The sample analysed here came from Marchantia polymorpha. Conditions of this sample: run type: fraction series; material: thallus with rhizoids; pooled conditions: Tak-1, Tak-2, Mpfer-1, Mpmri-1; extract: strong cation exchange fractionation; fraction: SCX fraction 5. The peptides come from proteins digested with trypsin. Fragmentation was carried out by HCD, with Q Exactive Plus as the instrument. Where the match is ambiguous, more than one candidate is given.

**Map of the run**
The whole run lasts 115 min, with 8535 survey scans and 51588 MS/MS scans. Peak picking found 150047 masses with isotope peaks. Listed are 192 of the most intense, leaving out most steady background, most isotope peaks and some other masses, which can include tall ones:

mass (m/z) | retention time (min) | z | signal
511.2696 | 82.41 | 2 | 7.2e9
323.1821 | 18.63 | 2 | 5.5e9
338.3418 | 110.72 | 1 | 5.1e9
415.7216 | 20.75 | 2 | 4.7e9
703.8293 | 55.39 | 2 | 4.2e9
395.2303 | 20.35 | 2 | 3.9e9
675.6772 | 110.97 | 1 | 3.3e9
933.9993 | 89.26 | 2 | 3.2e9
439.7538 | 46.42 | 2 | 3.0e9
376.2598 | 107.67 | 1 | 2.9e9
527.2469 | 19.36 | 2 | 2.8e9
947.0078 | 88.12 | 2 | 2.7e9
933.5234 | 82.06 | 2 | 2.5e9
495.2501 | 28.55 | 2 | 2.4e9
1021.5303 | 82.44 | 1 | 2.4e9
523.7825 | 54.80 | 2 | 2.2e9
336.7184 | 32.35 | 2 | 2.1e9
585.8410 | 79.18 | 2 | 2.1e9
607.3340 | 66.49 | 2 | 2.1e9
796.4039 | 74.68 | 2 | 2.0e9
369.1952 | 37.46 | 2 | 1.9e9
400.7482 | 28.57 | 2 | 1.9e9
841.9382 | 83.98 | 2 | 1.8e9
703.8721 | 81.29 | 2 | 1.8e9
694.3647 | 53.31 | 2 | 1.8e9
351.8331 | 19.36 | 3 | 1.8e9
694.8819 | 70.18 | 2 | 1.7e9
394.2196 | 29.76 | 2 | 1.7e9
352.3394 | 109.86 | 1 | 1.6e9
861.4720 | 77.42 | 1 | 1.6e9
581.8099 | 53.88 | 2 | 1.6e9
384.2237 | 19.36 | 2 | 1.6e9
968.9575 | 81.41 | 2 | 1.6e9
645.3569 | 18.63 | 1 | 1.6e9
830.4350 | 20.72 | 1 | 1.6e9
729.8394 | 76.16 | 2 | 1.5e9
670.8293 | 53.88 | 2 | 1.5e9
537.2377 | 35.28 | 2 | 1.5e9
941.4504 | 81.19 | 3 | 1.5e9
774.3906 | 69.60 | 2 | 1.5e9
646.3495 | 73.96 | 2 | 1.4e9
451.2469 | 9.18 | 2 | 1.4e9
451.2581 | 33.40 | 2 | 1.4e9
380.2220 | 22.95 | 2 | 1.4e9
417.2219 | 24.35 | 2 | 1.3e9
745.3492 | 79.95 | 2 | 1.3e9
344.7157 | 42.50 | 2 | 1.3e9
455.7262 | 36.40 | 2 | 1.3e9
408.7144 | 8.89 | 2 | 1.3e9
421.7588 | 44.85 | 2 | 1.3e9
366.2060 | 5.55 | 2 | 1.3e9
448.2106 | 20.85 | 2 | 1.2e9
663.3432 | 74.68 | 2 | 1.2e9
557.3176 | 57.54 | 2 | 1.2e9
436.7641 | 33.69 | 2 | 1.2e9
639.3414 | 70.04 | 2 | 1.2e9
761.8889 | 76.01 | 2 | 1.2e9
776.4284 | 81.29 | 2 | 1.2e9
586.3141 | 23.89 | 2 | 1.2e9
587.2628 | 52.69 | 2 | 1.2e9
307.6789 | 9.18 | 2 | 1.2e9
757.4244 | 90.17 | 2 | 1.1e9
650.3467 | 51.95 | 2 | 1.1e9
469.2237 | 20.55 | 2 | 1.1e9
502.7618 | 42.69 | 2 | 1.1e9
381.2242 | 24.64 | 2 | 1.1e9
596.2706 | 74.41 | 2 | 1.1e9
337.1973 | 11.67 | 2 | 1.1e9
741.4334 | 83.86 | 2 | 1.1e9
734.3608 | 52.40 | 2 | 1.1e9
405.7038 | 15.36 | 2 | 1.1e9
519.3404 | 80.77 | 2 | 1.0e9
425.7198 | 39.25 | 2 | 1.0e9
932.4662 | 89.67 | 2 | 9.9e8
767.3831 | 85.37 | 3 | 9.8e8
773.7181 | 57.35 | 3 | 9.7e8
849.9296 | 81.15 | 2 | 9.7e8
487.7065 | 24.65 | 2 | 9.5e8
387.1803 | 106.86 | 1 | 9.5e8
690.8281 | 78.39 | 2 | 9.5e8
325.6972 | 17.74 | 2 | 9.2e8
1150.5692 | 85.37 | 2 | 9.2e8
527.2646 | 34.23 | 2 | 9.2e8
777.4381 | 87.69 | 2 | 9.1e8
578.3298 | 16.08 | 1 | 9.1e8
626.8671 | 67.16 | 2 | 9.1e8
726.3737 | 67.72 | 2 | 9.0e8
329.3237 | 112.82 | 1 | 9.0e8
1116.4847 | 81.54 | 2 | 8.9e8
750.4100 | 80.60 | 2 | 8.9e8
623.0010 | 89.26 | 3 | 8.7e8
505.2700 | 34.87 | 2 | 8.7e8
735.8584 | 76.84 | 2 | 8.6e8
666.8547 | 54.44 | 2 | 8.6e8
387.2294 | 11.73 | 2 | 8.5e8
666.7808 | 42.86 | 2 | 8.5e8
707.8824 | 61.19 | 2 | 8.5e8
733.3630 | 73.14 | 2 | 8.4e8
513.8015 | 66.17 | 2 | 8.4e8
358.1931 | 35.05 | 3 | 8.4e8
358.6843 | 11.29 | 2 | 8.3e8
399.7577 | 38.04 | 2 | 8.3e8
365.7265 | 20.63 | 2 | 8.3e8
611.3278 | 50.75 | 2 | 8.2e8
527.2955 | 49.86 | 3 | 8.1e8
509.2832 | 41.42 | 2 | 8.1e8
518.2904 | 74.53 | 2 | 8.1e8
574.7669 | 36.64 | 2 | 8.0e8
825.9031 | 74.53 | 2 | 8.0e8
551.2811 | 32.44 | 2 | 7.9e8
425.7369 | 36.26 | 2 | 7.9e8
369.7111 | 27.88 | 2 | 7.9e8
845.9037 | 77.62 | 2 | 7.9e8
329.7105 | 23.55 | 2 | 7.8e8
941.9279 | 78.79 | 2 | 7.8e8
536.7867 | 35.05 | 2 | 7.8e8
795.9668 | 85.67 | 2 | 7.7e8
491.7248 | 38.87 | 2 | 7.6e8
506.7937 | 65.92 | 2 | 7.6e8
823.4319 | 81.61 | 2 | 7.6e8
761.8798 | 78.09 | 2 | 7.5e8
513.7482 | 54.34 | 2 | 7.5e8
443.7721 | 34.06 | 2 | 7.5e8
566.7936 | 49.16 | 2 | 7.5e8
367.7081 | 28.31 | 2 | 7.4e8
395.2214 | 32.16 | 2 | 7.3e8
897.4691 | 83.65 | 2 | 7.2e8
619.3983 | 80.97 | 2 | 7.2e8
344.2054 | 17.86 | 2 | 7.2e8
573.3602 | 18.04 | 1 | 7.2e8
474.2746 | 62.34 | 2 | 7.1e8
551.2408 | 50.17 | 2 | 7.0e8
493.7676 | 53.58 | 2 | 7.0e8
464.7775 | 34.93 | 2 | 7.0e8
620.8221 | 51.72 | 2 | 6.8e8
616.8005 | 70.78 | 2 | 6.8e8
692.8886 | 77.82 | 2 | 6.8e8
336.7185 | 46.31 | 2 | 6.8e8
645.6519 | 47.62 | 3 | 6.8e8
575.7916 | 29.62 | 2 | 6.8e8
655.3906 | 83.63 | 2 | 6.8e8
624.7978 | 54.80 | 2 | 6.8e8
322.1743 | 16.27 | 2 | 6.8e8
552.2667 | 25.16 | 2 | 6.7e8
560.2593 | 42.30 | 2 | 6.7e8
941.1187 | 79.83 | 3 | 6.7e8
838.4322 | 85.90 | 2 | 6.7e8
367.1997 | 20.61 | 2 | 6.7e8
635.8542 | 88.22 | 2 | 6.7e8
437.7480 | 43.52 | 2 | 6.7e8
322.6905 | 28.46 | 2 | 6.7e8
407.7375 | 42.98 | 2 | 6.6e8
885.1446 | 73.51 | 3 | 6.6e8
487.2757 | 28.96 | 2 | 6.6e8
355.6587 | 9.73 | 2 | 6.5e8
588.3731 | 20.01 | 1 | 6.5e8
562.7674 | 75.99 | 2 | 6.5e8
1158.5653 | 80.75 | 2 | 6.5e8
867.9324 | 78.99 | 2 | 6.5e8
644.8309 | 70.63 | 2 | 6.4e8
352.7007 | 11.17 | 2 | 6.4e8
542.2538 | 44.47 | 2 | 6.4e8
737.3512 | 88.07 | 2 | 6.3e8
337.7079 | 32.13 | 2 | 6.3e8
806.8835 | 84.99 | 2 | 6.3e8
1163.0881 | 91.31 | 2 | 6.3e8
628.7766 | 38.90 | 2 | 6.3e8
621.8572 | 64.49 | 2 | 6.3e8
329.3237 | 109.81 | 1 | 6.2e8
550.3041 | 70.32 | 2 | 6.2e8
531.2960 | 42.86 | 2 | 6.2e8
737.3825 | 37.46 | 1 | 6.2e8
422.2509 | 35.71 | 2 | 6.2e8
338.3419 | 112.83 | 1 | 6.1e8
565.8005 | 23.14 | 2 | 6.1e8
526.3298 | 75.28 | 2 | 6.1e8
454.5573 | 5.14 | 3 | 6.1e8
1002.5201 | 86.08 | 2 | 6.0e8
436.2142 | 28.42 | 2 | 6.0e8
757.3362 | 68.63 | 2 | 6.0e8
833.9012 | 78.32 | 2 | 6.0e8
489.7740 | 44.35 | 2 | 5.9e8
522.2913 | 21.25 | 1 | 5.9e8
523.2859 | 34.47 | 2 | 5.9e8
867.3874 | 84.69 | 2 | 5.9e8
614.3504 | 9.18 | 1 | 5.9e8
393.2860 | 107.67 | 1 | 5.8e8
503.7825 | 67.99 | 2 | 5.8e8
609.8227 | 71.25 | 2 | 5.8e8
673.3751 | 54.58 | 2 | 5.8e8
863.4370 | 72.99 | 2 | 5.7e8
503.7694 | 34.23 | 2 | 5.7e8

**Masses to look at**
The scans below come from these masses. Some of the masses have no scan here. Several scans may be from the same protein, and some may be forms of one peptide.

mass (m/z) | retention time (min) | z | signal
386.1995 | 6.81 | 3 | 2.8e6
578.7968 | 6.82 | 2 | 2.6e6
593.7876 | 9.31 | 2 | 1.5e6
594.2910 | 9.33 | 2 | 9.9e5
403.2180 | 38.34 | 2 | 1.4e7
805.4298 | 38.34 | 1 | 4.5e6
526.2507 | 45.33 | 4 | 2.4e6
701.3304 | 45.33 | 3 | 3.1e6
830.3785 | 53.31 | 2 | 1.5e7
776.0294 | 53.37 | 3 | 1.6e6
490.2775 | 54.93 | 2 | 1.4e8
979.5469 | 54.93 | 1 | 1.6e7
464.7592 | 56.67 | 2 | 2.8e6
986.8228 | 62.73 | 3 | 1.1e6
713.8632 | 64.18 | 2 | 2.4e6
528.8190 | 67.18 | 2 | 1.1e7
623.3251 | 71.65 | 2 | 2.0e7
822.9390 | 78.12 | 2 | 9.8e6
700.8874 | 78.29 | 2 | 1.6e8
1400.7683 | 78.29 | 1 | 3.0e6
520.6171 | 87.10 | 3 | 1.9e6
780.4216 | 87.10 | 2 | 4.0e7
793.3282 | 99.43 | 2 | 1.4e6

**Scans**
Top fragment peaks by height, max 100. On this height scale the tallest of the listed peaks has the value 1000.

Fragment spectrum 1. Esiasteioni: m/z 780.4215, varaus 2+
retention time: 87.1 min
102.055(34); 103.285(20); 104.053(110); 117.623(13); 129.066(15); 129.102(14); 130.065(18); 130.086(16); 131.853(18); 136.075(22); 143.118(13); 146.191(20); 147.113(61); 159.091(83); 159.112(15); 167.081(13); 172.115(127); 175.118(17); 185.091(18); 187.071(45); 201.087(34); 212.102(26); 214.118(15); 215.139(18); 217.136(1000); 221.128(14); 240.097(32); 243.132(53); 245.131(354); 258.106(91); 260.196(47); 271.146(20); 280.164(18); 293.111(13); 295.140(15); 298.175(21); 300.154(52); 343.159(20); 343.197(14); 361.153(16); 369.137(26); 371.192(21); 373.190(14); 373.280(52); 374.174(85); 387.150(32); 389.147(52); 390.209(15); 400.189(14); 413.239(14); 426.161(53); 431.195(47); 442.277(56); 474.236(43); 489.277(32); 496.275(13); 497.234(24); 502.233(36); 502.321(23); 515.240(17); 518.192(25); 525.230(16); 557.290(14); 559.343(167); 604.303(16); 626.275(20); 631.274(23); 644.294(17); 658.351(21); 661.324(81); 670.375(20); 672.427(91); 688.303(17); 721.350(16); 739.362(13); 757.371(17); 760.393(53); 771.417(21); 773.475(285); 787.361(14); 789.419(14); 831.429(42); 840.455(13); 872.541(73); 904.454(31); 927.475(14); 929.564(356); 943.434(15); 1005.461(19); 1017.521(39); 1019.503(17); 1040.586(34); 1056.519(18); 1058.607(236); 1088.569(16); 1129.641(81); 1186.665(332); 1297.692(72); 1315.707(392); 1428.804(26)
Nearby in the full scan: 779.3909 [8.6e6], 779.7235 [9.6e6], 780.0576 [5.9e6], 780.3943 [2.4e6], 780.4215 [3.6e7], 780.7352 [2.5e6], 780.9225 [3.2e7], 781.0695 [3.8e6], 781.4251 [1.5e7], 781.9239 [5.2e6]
Sequences that fit:
* MIEGAEGVTLGELLK	99%
Assignments:
* 217.136 = a2
* 1315.707 = y13
* 929.564 = y9
* 245.131 = b2
* 1186.665 = y12
* 773.475 = y7
* 1058.607 = y10
* 559.343 = y5
* 104.053 = M immonium
* 672.427 = y6
* 258.106 = int EGA
* 374.174 = b3
* 1129.641 = y11
* 872.541 = y8
* 1297.692 = y13-H2O
* 147.113 = y1
* 243.132 = int IE
* 300.154 = int IEG
* 373.280 = y3
* 431.195 = b4
* 260.196 = y2
* 187.071 = int EG
* 474.236 = a5
* 502.233 = b5
* 201.087 = int AE
* 1040.586 = y10-H2O
* 102.055 = E immonium
* 387.150 = int EGAE
* 240.097 = int EGA-H2O
* 631.274 = b6
* 502.321 = y4
* 771.417 = precursor-H2O^2+
* 371.192 = int IEGA
* 658.351 = y13^2+
* 215.139 = int TL
* 130.086 = y1-NH3
* 129.066 = int GA
* 129.102 = y1-H2O
* 413.239 = int LGEL
* 787.361 = b8
Looks chimeric with: VNEYSQTSIPSIWAVGDVTNR, charge 3, m/z 779.39; its peaks: y1 175.118, b2 214.118, b3 343.159, y3 390.209, y4 489.277, y5 604.303, y6 661.324, y7 760.393, y8 831.429

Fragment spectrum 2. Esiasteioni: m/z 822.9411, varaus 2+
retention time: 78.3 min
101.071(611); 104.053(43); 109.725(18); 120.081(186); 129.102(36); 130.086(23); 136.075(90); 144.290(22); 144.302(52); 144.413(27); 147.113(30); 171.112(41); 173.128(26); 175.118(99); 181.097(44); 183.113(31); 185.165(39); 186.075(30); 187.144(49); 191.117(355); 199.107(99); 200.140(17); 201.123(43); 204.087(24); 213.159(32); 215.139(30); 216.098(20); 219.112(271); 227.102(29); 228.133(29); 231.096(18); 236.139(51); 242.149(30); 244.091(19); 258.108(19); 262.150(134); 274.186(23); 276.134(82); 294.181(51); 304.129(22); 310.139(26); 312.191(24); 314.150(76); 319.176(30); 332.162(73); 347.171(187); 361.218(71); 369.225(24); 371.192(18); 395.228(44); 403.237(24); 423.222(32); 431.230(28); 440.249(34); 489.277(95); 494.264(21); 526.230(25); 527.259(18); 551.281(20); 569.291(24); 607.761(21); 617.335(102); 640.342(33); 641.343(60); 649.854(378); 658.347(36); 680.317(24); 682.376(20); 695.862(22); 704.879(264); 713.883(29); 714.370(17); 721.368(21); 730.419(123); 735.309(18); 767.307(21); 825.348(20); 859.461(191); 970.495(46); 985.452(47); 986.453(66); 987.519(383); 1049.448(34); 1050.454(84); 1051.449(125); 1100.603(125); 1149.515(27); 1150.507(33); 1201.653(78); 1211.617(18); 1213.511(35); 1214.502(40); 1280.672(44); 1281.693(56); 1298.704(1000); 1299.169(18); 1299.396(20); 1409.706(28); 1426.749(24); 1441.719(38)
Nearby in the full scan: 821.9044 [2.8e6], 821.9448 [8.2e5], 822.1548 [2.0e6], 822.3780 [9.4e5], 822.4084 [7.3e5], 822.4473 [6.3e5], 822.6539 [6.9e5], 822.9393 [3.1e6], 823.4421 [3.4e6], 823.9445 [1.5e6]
Sequences that fit:
* AFQPTIQELQQVSR	99%
Assignments:
* 1298.704 = y11
* 101.071 = Q immonium
* 987.519 = y8
* 649.854 = y11^2+
* 191.117 = a2
* 219.112 = b2
* 704.879 = y12-H2O^2+
* 859.461 = y7
* 347.171 = b3
* 120.081 = F immonium
* 262.150 = y2
* 1100.603 = y9
* 730.419 = y6
* 617.335 = y5
* 175.118 = y1
* 199.107 = int PT
* 489.277 = y4
* 276.134 = int FQ
* 1201.653 = y10
* 361.218 = y3
* 641.343 = y11-NH3^2+
* 294.181 = int PTI-H2O
* 187.144 = int TI-CO
* 970.495 = y8-NH3
* 181.097 = int PT-H2O
* 171.112 = int PT-CO
* 440.249 = int QPTI
* 640.342 = b6-H2O
* 215.139 = int TI
* 319.176 = a3
* 242.149 = int IQ
* 713.883 = y12^2+
* 228.133 = int QV
* 569.291 = int PTIQE
* 312.191 = int PTI
* 1426.749 = y12
* 494.264 = y8^2+
* 682.376 = int PTIQEL
* 258.108 = int QE
* 527.259 = b5-H2O
* 371.192 = int IQE
* 200.140 = int QV-CO

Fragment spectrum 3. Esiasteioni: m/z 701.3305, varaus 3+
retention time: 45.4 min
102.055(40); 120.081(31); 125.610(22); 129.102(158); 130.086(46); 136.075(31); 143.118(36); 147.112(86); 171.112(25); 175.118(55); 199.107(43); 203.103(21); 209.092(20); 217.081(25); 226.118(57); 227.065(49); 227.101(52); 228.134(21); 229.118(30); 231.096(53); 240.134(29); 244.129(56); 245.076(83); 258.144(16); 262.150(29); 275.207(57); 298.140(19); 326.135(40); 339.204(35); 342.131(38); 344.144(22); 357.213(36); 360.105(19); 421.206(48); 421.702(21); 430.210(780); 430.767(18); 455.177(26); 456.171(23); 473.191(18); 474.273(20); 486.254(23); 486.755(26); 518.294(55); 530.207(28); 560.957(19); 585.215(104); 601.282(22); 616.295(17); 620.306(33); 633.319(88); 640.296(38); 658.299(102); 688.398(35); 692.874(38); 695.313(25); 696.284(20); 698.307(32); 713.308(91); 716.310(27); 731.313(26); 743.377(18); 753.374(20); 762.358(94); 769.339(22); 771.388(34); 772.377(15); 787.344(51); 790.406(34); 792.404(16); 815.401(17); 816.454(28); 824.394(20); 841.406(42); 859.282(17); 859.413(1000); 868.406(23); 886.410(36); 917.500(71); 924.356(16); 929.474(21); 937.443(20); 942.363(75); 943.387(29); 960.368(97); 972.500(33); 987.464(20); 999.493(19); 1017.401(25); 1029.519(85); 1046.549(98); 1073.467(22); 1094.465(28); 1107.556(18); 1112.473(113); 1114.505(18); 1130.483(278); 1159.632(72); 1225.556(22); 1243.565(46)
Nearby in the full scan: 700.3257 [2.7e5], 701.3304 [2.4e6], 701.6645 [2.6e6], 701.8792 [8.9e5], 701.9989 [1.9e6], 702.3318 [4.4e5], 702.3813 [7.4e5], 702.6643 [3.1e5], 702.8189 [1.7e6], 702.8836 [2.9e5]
Sequences that fit:
* EDVEKDEDLGLPEDNEKK	99%
Assignments:
* 859.413 = y7
* 430.210 = y7^2+
* 1130.483 = b10
* 129.102 = y1-H2O
* 1112.473 = b10-H2O
* 585.215 = int PEDNE
* 960.368 = b8
* 762.358 = y6
* 713.308 = int PEDNEK
* 633.319 = y5
* 147.112 = y1
* 1029.519 = y9
* 245.076 = b2
* 942.363 = b8-H2O
* 275.207 = y2
* 244.129 = int KD
* 518.294 = y4
* 227.101 = int PE
* 227.065 = b2-H2O
* 421.206 = y7-H2O^2+
* 130.086 = y1-NH3
* 1243.565 = b11
* 199.107 = int PE-CO
* 841.406 = y7-H2O
* 326.135 = b3-H2O
* 102.055 = a1
* 342.131 = int PED
* 357.213 = int VEK
* 143.118 = int LG-CO
* 339.204 = int VEK-H2O
* 972.500 = y8
* 229.118 = int VE
* 240.134 = int EK-H2O
* 716.310 = b6
* 455.177 = b4-H2O
* 486.755 = y8^2+
* 171.112 = int LG
* 217.081 = a2
* 456.171 = int PEDN
* 1073.467 = b9
* 344.144 = b3
* 1225.556 = b11-H2O
* 601.282 = b5
* 421.702 = y7-NH3^2+
* 209.092 = int PE-H2O
* 360.105 = int DED
* 473.191 = b4
* 616.295 = y5-NH3
* 815.401 = y14^2+
* 258.144 = int EK

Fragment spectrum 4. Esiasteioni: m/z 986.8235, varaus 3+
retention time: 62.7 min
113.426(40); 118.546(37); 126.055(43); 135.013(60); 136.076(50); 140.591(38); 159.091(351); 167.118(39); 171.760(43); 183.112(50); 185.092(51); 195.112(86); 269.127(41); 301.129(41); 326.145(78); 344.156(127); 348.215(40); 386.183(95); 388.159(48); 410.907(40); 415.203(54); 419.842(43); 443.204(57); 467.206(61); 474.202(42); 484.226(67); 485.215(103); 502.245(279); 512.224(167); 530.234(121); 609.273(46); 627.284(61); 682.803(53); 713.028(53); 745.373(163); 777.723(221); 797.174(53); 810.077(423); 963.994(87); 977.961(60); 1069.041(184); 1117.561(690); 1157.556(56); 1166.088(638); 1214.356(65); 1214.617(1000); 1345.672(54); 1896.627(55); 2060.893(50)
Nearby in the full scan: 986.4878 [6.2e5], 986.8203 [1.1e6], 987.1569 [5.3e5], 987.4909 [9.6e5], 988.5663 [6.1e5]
Sequences that fit:
* AAWGGSPPPPPTDVVEDKEATGPAKPEEK as its M+1 isotope	90%
Assignments:
* 1214.617 = y23^2+
* 1117.561 = y21^2+
* 1166.088 = y22^2+
* 159.091 = W immonium
* 502.245 = y4
* 1069.041 = y20^2+
* 512.224 = b6-H2O
* 530.234 = b6
* 386.183 = b4
* 195.112 = int PP
* 627.284 = b7
* 443.204 = b5
* 185.092 = int SP
* 388.159 = int WGGS
* 609.273 = b7-H2O
* 301.129 = int WGG
* 167.118 = int PP-CO

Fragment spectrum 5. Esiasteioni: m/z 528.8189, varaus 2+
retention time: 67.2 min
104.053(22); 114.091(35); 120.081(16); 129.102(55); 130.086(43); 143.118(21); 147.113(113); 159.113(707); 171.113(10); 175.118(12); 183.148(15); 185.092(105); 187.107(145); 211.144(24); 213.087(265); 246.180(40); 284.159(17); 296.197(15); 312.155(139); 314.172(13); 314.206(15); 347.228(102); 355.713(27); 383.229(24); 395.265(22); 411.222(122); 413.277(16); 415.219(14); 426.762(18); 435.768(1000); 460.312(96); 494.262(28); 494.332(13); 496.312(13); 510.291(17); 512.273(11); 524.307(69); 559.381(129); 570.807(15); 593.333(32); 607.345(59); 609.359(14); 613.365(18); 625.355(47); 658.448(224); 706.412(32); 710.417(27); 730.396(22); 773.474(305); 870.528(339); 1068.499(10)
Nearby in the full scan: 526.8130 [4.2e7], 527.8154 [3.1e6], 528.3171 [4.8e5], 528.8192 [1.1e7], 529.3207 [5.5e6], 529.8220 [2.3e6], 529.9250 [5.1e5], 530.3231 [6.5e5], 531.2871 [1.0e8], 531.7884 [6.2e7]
Sequences that fit:
* SVPDVVITVK	99%
Assignments:
* 435.768 = y8^2+
* 159.113 = a2
* 870.528 = y8
* 773.474 = y7
* 213.087 = int PD
* 658.448 = y6
* 187.107 = b2
* 312.155 = int VPD
* 559.381 = y5
* 411.222 = int VPDV
* 147.113 = y1
* 185.092 = int PD-CO
* 347.228 = y3
* 460.312 = y4
* 524.307 = int PDVVI
* 129.102 = y1-H2O
* 625.355 = int PDVVIT
* 130.086 = y1-NH3
* 246.180 = y2
* 426.762 = y8-H2O^2+
* 284.159 = b3
* 413.277 = int VVIT
* 296.197 = int VIT-H2O
* 314.206 = int VIT
* 314.172 = int DVV

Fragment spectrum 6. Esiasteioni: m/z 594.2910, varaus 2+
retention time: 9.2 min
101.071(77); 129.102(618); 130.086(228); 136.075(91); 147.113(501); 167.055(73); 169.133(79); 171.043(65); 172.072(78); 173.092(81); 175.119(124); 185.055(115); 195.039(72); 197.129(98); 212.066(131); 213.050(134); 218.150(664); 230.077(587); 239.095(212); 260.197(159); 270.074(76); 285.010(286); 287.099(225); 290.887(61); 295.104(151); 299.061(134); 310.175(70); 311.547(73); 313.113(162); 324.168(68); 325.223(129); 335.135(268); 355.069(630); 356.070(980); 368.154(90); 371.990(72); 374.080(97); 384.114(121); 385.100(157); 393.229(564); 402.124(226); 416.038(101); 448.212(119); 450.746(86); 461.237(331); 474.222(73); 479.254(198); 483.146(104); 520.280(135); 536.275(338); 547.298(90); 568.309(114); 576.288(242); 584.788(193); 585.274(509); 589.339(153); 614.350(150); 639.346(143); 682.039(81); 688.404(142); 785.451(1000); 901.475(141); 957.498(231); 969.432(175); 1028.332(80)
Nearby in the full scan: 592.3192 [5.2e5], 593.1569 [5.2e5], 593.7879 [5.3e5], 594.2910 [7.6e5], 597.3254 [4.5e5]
Sequences that fit:
* DNGDPVKGGEAK as its M+1 isotope	99%
Assignments:
* 785.451 = y8
* 218.150 = y2
* 129.102 = y1-H2O
* 230.077 = b2
* 393.229 = y8^2+
* 585.274 = precursor-NH3^2+
* 147.113 = y1
* 536.275 = y11^2+
* 461.237 = y5
* 957.498 = y10
* 130.086 = y1-NH3
* 402.124 = b4
* 287.099 = b3
* 479.254 = y10^2+
* 584.788 = precursor-H2O^2+
* 969.432 = b10
* 385.100 = b4-NH3
* 688.404 = y7
* 213.050 = b2-NH3
* 212.066 = b2-H2O
* 325.223 = int PVK
* 384.114 = b4-H2O
* 568.309 = int PVKGGE
* 197.129 = int PV
* 450.746 = y9^2+
* 169.133 = int PV-CO
* 172.072 = int NG
* 270.074 = b3-NH3

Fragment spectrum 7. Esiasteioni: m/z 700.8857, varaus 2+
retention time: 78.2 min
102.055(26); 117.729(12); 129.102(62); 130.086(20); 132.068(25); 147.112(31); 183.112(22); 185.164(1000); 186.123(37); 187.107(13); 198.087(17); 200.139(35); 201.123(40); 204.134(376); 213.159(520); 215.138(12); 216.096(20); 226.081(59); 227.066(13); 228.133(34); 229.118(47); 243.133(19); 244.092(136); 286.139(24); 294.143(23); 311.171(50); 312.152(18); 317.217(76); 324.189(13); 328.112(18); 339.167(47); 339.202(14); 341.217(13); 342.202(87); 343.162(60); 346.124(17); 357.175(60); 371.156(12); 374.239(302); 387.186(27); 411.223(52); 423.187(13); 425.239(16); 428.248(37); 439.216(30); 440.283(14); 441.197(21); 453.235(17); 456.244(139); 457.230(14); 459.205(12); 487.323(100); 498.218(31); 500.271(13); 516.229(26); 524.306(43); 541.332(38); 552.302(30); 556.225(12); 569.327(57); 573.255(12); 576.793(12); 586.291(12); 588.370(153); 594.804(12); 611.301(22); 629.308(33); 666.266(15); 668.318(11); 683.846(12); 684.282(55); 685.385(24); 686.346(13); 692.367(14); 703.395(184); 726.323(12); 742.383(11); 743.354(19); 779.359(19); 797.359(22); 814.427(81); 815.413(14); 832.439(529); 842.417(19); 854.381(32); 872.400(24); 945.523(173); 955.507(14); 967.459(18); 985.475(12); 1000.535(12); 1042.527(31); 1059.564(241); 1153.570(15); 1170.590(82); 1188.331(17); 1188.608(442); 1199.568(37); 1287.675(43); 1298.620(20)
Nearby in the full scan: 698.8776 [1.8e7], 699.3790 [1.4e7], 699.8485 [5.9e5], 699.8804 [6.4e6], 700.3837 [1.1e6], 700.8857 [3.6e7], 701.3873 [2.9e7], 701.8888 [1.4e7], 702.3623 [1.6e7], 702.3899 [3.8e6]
Sequences that fit:
* LVENIEDTIGIGK	99%
Assignments:
* 185.164 = a2
* 832.439 = y8
* 213.159 = b2
* 1188.608 = y11
* 204.134 = y2
* 374.239 = y4
* 1059.564 = y10
* 703.395 = y7
* 945.523 = y9
* 588.370 = y6
* 456.244 = b4
* 244.092 = int EN
* 487.323 = y5
* 342.202 = b3
* 1170.590 = y11-H2O
* 814.427 = y8-H2O
* 317.217 = y3
* 129.102 = y1-H2O
* 357.175 = int ENI
* 343.162 = int VEN
* 226.081 = int EN-H2O
* 569.327 = b5
* 229.118 = int VE
* 339.167 = int ENI-H2O
* 1287.675 = y12
* 201.123 = int VE-CO
* 541.332 = a5
* 428.248 = a4
* 186.123 = y2-H2O
* 200.139 = int NI-CO
* 228.133 = int NI
* 147.112 = y1
* 439.216 = b4-NH3
* 552.302 = b5-NH3
* 387.186 = int DTIG
* 102.055 = E immonium
* 685.385 = y7-H2O
* 130.086 = y1-NH3
* 216.096 = int EN-CO
* 243.133 = int IE
* 328.112 = int EDT-H2O
* 346.124 = int EDT
* 815.413 = y8-NH3
* 692.367 = precursor-NH3^2+
* 341.217 = int IGIG
* 187.107 = y2-NH3
* 324.189 = b3-H2O
* 586.291 = y11-NH3^2+
* 594.804 = y11^2+
* 459.205 = int IEDT
* 215.138 = int TI

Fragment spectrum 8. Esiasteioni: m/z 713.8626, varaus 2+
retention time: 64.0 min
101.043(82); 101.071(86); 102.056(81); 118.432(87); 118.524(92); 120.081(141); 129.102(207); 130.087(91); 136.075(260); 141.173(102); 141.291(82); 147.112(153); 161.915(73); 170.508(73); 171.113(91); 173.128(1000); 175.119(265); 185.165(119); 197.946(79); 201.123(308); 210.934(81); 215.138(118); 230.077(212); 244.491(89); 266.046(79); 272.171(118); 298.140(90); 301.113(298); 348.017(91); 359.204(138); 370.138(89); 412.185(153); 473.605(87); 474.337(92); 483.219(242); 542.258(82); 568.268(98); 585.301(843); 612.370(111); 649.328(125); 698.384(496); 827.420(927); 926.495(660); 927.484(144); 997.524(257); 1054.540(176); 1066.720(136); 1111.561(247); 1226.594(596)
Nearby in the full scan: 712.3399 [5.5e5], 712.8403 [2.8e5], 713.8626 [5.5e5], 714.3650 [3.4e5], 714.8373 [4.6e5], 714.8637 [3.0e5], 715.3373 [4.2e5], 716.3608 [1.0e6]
Sequences that fit:
* SIDGGAVELPESPR	99%
Assignments:
* 173.128 = a2
* 827.420 = y7
* 585.301 = y5
* 926.495 = y8
* 1226.594 = y12
* 698.384 = y6
* 201.123 = b2
* 301.113 = int DGGA
* 175.119 = y1
* 997.524 = y9
* 1111.561 = y11
* 483.219 = b6-H2O
* 230.077 = int DGG
* 1054.540 = y10
* 412.185 = b5-H2O
* 359.204 = y3
* 272.171 = y2
* 568.268 = y5-NH3
* 171.113 = int AV
* 298.140 = b3-H2O
* 102.056 = E immonium

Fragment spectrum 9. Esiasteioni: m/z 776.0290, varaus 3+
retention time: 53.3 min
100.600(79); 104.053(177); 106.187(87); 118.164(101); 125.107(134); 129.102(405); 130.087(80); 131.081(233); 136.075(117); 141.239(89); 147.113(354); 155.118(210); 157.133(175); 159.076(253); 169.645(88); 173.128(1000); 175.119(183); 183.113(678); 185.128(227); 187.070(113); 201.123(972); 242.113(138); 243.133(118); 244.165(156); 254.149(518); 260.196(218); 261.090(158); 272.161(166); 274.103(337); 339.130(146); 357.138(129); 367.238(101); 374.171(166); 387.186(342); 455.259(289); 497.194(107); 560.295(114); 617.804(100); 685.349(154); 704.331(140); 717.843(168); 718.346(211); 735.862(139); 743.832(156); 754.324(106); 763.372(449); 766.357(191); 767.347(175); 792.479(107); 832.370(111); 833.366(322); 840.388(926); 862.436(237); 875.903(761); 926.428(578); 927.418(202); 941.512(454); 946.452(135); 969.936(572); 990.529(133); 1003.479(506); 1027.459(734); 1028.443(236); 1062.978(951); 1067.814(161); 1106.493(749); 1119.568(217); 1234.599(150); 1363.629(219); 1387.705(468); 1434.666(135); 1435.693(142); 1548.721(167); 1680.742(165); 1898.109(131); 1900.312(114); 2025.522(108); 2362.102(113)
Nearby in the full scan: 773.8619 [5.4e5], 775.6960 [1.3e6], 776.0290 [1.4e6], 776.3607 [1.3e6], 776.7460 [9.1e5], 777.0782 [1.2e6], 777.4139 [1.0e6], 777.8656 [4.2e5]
Sequences that fit: no confident match

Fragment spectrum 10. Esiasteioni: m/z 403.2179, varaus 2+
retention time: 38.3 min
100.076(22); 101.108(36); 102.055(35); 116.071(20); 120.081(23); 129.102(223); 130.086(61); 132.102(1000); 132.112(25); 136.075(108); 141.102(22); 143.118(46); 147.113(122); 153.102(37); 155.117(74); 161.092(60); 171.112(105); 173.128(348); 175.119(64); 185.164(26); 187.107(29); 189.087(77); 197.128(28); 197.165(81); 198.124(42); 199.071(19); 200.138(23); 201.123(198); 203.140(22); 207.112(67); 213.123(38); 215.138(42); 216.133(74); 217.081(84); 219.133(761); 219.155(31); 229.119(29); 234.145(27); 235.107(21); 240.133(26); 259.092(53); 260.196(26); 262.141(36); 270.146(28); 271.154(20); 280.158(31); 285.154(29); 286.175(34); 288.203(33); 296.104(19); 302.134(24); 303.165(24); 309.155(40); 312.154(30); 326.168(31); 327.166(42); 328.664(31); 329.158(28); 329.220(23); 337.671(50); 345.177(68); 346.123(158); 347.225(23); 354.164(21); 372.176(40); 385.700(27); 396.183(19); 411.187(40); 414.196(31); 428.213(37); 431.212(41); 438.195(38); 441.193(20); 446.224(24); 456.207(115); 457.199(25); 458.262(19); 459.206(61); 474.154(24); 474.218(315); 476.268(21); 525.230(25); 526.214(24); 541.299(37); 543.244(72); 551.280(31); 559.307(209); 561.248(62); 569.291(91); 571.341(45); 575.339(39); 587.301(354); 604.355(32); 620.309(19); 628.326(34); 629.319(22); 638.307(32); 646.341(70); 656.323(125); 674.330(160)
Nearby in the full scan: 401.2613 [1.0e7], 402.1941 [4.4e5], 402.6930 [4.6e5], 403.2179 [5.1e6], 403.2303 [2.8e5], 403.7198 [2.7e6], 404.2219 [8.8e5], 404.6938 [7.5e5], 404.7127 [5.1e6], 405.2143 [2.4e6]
Sequences that fit:
* KSEEISL	95%
Assignments:
* 132.102 = y1
* 219.133 = y2
* 587.301 = b5
* 474.218 = b4
* 559.307 = a5
* 201.123 = y2-H2O
* 674.330 = b6
* 346.123 = int SEE
* 656.323 = b6-H2O
* 456.207 = b4-H2O
* 569.291 = b5-H2O
* 217.081 = int SE
* 189.087 = int SE-CO
* 216.133 = b2
* 646.341 = a6
* 345.177 = b3
* 459.206 = int SEEI
* 259.092 = int EE
* 337.671 = b6^2+
* 327.166 = b3-H2O
* 198.124 = b2-H2O
* 372.176 = int EEI
* 101.108 = a1
* 102.055 = E immonium
* 328.664 = b6-H2O^2+
* 329.158 = b6-NH3^2+
* 446.224 = a4
* 354.164 = int EEI-H2O
* 199.071 = int SE-H2O

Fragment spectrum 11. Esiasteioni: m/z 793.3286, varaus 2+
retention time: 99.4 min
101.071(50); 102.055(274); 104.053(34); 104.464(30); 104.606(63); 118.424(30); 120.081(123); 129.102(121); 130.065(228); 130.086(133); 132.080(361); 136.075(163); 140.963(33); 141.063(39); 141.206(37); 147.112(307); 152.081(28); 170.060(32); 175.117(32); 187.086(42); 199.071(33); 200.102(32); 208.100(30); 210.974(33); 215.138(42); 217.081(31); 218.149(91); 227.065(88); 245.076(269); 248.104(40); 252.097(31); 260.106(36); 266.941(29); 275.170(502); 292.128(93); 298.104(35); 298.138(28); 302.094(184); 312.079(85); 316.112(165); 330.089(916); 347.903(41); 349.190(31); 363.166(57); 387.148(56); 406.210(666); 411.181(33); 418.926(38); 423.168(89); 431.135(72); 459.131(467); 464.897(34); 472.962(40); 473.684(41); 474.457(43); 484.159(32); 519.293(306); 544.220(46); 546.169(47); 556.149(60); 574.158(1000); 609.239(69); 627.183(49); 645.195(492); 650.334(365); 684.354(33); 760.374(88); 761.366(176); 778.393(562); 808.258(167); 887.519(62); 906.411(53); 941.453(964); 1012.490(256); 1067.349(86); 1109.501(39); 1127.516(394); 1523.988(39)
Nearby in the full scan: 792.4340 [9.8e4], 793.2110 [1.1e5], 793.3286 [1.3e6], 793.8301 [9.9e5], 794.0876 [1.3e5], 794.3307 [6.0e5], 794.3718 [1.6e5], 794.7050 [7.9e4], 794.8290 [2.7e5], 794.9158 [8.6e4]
Sequences that fit:
* C(pyrocam)WEDAYQMIMGAK	75%
Assignments:
* 574.158 = b4
* 941.453 = y8
* 330.089 = b2
* 406.210 = y4
* 778.393 = y7
* 275.170 = y3
* 645.195 = b5
* 459.131 = b3
* 1127.516 = y10
* 650.334 = y6
* 147.112 = y1
* 519.293 = y5
* 102.055 = E immonium
* 245.076 = int ED
* 1012.490 = y9
* 302.094 = a2
* 761.366 = y7-NH3
* 808.258 = b6
* 316.112 = int EDA
* 136.075 = Y immonium
* 130.086 = y1-NH3
* 129.102 = y1-H2O
* 292.128 = int YQ
* 218.149 = y2
* 423.168 = int YQM
* 227.065 = int ED-H2O
* 1067.349 = b8
* 312.079 = b2-H2O
* 431.135 = a3
* 556.149 = b4-H2O
* 363.166 = int AYQ
* 101.071 = Q immonium
* 627.183 = b5-H2O
* 1109.501 = y10-H2O
* 260.106 = int QM
* 298.104 = int EDA-H2O
* 104.053 = M immonium
* 217.081 = int ED-CO

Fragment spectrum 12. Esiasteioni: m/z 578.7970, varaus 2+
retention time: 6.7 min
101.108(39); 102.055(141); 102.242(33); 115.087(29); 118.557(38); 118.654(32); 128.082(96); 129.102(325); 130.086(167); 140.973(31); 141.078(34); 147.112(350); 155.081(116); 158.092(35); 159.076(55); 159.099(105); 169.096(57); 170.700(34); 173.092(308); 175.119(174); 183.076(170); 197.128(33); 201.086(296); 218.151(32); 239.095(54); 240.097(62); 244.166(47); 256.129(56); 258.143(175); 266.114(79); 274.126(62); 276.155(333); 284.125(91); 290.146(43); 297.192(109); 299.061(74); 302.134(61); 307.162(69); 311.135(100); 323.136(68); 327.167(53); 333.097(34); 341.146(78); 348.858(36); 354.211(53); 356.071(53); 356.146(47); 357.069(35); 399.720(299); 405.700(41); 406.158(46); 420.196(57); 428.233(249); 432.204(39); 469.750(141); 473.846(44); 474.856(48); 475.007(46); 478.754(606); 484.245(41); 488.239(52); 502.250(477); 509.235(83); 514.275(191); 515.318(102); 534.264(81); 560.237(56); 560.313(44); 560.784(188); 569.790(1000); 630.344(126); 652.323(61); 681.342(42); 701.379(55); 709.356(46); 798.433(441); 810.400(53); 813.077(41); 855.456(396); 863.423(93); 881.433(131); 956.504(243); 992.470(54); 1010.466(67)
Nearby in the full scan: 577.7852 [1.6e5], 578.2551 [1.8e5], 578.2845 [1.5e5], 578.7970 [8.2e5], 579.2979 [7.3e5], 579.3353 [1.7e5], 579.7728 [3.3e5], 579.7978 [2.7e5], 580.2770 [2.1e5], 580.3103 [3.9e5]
Sequences that fit:
* EATGPAKPEEK	99%
Assignments:
* 569.790 = precursor-H2O^2+
* 478.754 = y9^2+
* 502.250 = y4
* 798.433 = y7
* 855.456 = y8
* 147.112 = y1
* 276.155 = y2
* 129.102 = y1-H2O
* 173.092 = a2
* 399.720 = y7^2+
* 201.086 = b2
* 428.233 = y8^2+
* 956.504 = y9
* 514.275 = y10^2+
* 258.143 = y2-H2O
* 183.076 = b2-H2O
* 130.086 = y1-NH3
* 469.750 = y9-H2O^2+
* 102.055 = a1
* 881.433 = b9
* 630.344 = y5
* 155.081 = int GP
* 297.192 = int PAK
* 863.423 = b9-H2O
* 284.125 = b3-H2O
* 509.235 = b6-H2O
* 341.146 = b4-H2O
* 307.162 = y5-NH3^2+
* 302.134 = b3
* 169.096 = int PA
* 256.129 = int TGP
* 159.076 = int TG
* 701.379 = y6
* 992.470 = b10-H2O
* 354.211 = int GPAK
* 327.167 = int ATGP
* 356.146 = int PEE
* 101.108 = K immonium

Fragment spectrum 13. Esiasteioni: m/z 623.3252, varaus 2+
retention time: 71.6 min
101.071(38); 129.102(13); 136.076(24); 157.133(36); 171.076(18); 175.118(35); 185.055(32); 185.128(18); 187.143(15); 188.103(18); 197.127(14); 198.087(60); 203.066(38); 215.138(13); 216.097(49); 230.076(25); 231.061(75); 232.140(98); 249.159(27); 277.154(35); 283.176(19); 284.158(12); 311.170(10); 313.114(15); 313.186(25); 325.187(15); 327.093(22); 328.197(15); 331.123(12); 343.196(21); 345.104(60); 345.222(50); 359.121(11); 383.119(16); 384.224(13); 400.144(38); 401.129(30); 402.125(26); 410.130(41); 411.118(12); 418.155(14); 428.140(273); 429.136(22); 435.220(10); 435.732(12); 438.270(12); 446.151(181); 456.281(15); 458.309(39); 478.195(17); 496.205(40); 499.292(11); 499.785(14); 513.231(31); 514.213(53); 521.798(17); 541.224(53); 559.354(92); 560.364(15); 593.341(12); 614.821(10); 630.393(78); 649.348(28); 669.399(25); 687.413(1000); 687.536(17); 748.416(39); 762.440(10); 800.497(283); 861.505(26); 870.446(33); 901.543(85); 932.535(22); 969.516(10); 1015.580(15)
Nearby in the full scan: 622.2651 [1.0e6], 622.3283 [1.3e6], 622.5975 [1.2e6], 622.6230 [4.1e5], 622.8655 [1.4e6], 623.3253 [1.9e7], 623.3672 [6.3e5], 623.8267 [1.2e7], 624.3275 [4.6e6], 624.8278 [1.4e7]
Sequences that fit:
* DDNTIGATLIGR	99%
Assignments:
* 687.413 = y7
* 800.497 = y8
* 428.140 = b4-H2O
* 446.151 = b4
* 232.140 = y2
* 559.354 = y5
* 901.543 = y9
* 630.393 = y6
* 231.061 = b2
* 345.104 = b3
* 198.087 = int NT-H2O
* 541.224 = b5-H2O
* 345.222 = y3
* 216.097 = int NT
* 458.309 = y4
* 203.066 = a2
* 175.118 = y1
* 669.399 = y7-H2O
* 230.076 = int DN
* 327.093 = b3-H2O
* 343.196 = int TIGA
* 188.103 = int NT-CO
* 328.197 = y3-NH3
* 1015.580 = y10
* 187.143 = int TI-CO
* 313.114 = int DNT-H2O
* 499.785 = y10-NH3^2+
* 197.127 = int TI-H2O
* 418.155 = a4
* 215.138 = int TI
* 331.123 = int DNT
* 499.292 = y10-H2O^2+

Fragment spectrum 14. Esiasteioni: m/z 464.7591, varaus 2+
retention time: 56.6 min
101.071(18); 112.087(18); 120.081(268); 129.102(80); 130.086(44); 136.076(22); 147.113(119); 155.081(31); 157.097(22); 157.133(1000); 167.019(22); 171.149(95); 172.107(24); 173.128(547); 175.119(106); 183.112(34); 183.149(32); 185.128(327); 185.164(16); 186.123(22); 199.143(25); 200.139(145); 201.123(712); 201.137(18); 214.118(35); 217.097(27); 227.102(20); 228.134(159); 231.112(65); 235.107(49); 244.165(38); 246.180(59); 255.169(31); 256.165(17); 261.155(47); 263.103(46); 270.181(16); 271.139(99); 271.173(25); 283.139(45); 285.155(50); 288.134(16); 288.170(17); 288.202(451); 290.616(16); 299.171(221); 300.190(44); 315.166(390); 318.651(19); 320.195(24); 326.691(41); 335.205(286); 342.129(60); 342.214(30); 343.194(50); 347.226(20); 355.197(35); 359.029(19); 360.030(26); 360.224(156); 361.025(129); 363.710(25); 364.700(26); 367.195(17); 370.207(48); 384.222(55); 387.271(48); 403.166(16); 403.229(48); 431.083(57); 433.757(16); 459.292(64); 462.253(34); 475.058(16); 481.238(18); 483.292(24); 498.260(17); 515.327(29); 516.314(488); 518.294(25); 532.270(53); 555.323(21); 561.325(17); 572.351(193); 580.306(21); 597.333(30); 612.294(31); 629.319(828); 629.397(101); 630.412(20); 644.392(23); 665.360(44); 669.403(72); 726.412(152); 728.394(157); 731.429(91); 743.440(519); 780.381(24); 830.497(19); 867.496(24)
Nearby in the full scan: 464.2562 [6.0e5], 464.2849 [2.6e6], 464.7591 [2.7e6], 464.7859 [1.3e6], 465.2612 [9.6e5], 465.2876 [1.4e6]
Sequences that fit:
* SLVPEDLR	99%
Assignments:
* 629.319 = y5
* 201.123 = b2
* 173.128 = a2
* 288.202 = y2
* 315.166 = y5^2+
* 728.394 = y6
* 175.119 = y1
* 342.129 = int PED
* 532.270 = y4
* 403.229 = y3
* 300.190 = b3
* 183.112 = b2-H2O
* 612.294 = y5-NH3
* 364.700 = y6^2+
* 271.173 = y2-NH3
* 112.087 = R-NH3 immonium
Looks chimeric with: ALNLGVNVK, charge 2, m/z 464.29; its peaks: y1 147.113, b2 185.128, y2 246.180, b3 299.171, y3 360.224, y4 459.292, y5 516.314, y6 629.397, y7 743.440

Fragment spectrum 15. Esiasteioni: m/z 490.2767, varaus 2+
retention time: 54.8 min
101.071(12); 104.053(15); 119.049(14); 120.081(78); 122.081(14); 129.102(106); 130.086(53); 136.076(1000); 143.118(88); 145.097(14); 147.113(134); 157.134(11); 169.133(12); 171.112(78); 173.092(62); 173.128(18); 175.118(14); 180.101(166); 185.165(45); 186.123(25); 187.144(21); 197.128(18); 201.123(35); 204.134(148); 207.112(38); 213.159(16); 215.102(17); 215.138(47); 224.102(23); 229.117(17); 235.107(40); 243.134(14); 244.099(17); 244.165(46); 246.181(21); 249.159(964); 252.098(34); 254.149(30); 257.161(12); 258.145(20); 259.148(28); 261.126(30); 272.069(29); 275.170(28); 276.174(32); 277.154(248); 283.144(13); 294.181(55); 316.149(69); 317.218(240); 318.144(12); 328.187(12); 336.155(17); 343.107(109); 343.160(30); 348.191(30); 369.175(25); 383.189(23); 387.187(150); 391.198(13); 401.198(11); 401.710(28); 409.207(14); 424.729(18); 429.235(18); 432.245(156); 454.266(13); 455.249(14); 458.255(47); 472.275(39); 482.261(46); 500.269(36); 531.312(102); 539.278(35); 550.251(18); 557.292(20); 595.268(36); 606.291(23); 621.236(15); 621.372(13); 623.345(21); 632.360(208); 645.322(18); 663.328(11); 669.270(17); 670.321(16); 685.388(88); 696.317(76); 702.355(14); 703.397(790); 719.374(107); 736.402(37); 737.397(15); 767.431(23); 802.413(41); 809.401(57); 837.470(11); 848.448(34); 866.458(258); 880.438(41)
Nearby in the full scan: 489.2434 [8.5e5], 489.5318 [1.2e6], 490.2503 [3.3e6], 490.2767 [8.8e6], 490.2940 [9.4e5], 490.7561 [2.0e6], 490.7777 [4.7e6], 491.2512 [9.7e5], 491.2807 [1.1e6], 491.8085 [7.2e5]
Sequences that fit:
* LYATVDLGK	99%
Assignments:
* 136.076 = Y immonium
* 249.159 = a2
* 703.397 = y7
* 866.458 = y8
* 277.154 = b2
* 317.218 = y3
* 632.360 = y6
* 432.245 = y4
* 387.187 = int ATVD
* 204.134 = y2
* 147.113 = y1
* 129.102 = y1-H2O
* 531.312 = y5
* 685.388 = y7-H2O
* 143.118 = int LG-CO
* 171.112 = int LG
* 316.149 = int TVD
* 173.092 = int AT
* 130.086 = y1-NH3
* 235.107 = int YA
* 207.112 = int YA-CO
* 201.123 = int TV
* 848.448 = y8-H2O
* 348.191 = b3
* 186.123 = y2-H2O
* 424.729 = y8-H2O^2+
* 173.128 = int TV-CO
* 429.235 = int TVDL
* 645.322 = b6-H2O
* 215.102 = int VD
* 336.155 = int YAT
* 229.117 = int DL
* 145.097 = int AT-CO
* 328.187 = int VDL
* 318.144 = int YAT-H2O
* 663.328 = b6

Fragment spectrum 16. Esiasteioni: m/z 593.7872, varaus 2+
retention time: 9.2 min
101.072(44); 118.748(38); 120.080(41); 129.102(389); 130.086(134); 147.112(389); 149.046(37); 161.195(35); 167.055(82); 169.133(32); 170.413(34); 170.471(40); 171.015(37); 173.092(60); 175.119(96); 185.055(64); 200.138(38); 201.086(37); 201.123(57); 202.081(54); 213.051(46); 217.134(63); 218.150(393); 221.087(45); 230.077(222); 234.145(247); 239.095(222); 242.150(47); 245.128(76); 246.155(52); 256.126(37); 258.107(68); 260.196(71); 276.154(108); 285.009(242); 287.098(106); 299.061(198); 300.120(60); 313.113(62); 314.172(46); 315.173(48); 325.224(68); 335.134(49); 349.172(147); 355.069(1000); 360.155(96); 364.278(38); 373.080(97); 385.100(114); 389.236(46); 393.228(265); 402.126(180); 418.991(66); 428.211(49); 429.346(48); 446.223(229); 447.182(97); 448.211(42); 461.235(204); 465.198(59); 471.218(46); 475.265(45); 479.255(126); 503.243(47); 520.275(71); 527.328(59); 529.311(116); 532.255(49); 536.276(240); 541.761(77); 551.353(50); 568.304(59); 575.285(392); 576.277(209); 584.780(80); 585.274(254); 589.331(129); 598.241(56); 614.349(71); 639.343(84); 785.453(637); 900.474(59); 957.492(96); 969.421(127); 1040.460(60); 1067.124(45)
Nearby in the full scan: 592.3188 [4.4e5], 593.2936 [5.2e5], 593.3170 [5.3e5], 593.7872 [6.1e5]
Sequences that fit:
* DNGDPVKGGEAK	99%
Assignments:
* 785.453 = y8
* 218.150 = y2
* 147.112 = y1
* 129.102 = y1-H2O
* 393.228 = y8^2+
* 585.274 = precursor-NH3^2+
* 536.276 = y11^2+
* 230.077 = b2
* 461.235 = y5
* 402.126 = b4
* 130.086 = y1-NH3
* 589.331 = y6
* 969.421 = b10
* 479.255 = y10^2+
* 385.100 = b4-NH3
* 287.098 = b3
* 957.492 = y10
* 584.780 = precursor-H2O^2+
* 258.107 = int GEA
* 325.224 = int PVK
* 1040.460 = b11
* 568.304 = int PVKGGE
* 900.474 = y9
* 201.123 = y2-NH3
* 598.241 = b6
* 202.081 = a2
* 213.051 = b2-NH3
* 200.138 = y2-H2O

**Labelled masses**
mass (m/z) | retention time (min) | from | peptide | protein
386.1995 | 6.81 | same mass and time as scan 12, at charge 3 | EATGPAKPEEK | Sec-independent protein translocase protein TATB, chloroplastic (A0A176WMV6)
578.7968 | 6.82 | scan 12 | EATGPAKPEEK | Sec-independent protein translocase protein TATB, chloroplastic (A0A176WMV6)
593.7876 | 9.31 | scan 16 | DNGDPVKGGEAK | Phospholipase D (A0AAF6AZG3)
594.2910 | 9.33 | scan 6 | DNGDPVKGGEAK as its M+1 isotope | Phospholipase D (A0AAF6AZG3)
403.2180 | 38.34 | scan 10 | KSEEISL | Sec-independent protein translocase protein TATB, chloroplastic (A0A176WMV6)
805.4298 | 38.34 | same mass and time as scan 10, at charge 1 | KSEEISL | Sec-independent protein translocase protein TATB, chloroplastic (A0A176WMV6)
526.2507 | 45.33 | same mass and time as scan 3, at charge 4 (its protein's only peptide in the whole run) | EDVEKDEDLGLPEDNEKK | MOAT1 (rests on one peptide)
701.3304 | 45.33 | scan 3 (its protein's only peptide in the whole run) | EDVEKDEDLGLPEDNEKK | MOAT1 (rests on one peptide)
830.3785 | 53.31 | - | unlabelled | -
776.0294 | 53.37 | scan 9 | unlabelled | -
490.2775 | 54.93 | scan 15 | LYATVDLGK | Phospholipase D (A0AAF6AZG3)
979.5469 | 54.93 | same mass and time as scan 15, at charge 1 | LYATVDLGK | Phospholipase D (A0AAF6AZG3)
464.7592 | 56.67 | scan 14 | SLVPEDLR | Sec-independent protein translocase protein TATB, chloroplastic (A0A176WMV6)
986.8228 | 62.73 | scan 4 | AAWGGSPPPPPTDVVEDKEATGPAKPEEK as its M+1 isotope | Sec-independent protein translocase protein TATB, chloroplastic (A0A176WMV6)
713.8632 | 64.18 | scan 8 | SIDGGAVELPESPR | a variant or close relative of Phospholipase D (A0AAF6AZG3)
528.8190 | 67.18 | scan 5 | SVPDVVITVK | Phospholipase D (A0AAF6AZG3)
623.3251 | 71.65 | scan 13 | DDNTIGATLIGR | Phospholipase D (A0AAF6AZG3)
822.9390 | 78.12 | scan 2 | AFQPTIQELQQVSR | Sec-independent protein translocase protein TATB, chloroplastic (A0A176WMV6)
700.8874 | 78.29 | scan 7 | LVENIEDTIGIGK | Phospholipase D (A0AAF6AZG3)
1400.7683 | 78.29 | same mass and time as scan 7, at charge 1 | LVENIEDTIGIGK | Phospholipase D (A0AAF6AZG3)
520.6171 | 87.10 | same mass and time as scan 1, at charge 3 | MIEGAEGVTLGELLK | Phospholipase D (A0AAF6AZG3)
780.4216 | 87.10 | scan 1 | MIEGAEGVTLGELLK | Phospholipase D (A0AAF6AZG3)
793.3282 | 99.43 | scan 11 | C(pyrocam)WEDAYQMIMGAK (uncertain) | Phospholipase D (A0AAF6AZG3), if the peptide is right

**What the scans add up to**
- Scans 1, 5, 6, 7, 8, 13, 15 and 16: 7 peptides of Phospholipase D (Mp_3g10710, A0AAF6AZG3) or of its close relatives. Scan 11 may belong here too.
- Scans 2, 4, 10, 12 and 14: 5 peptides of Sec-independent protein translocase protein TATB, chloroplastic (AXG93_3472s1130, A0A176WMV6). These scans cover residues 144-157, 236-243 and 249-284 of its 284 residues.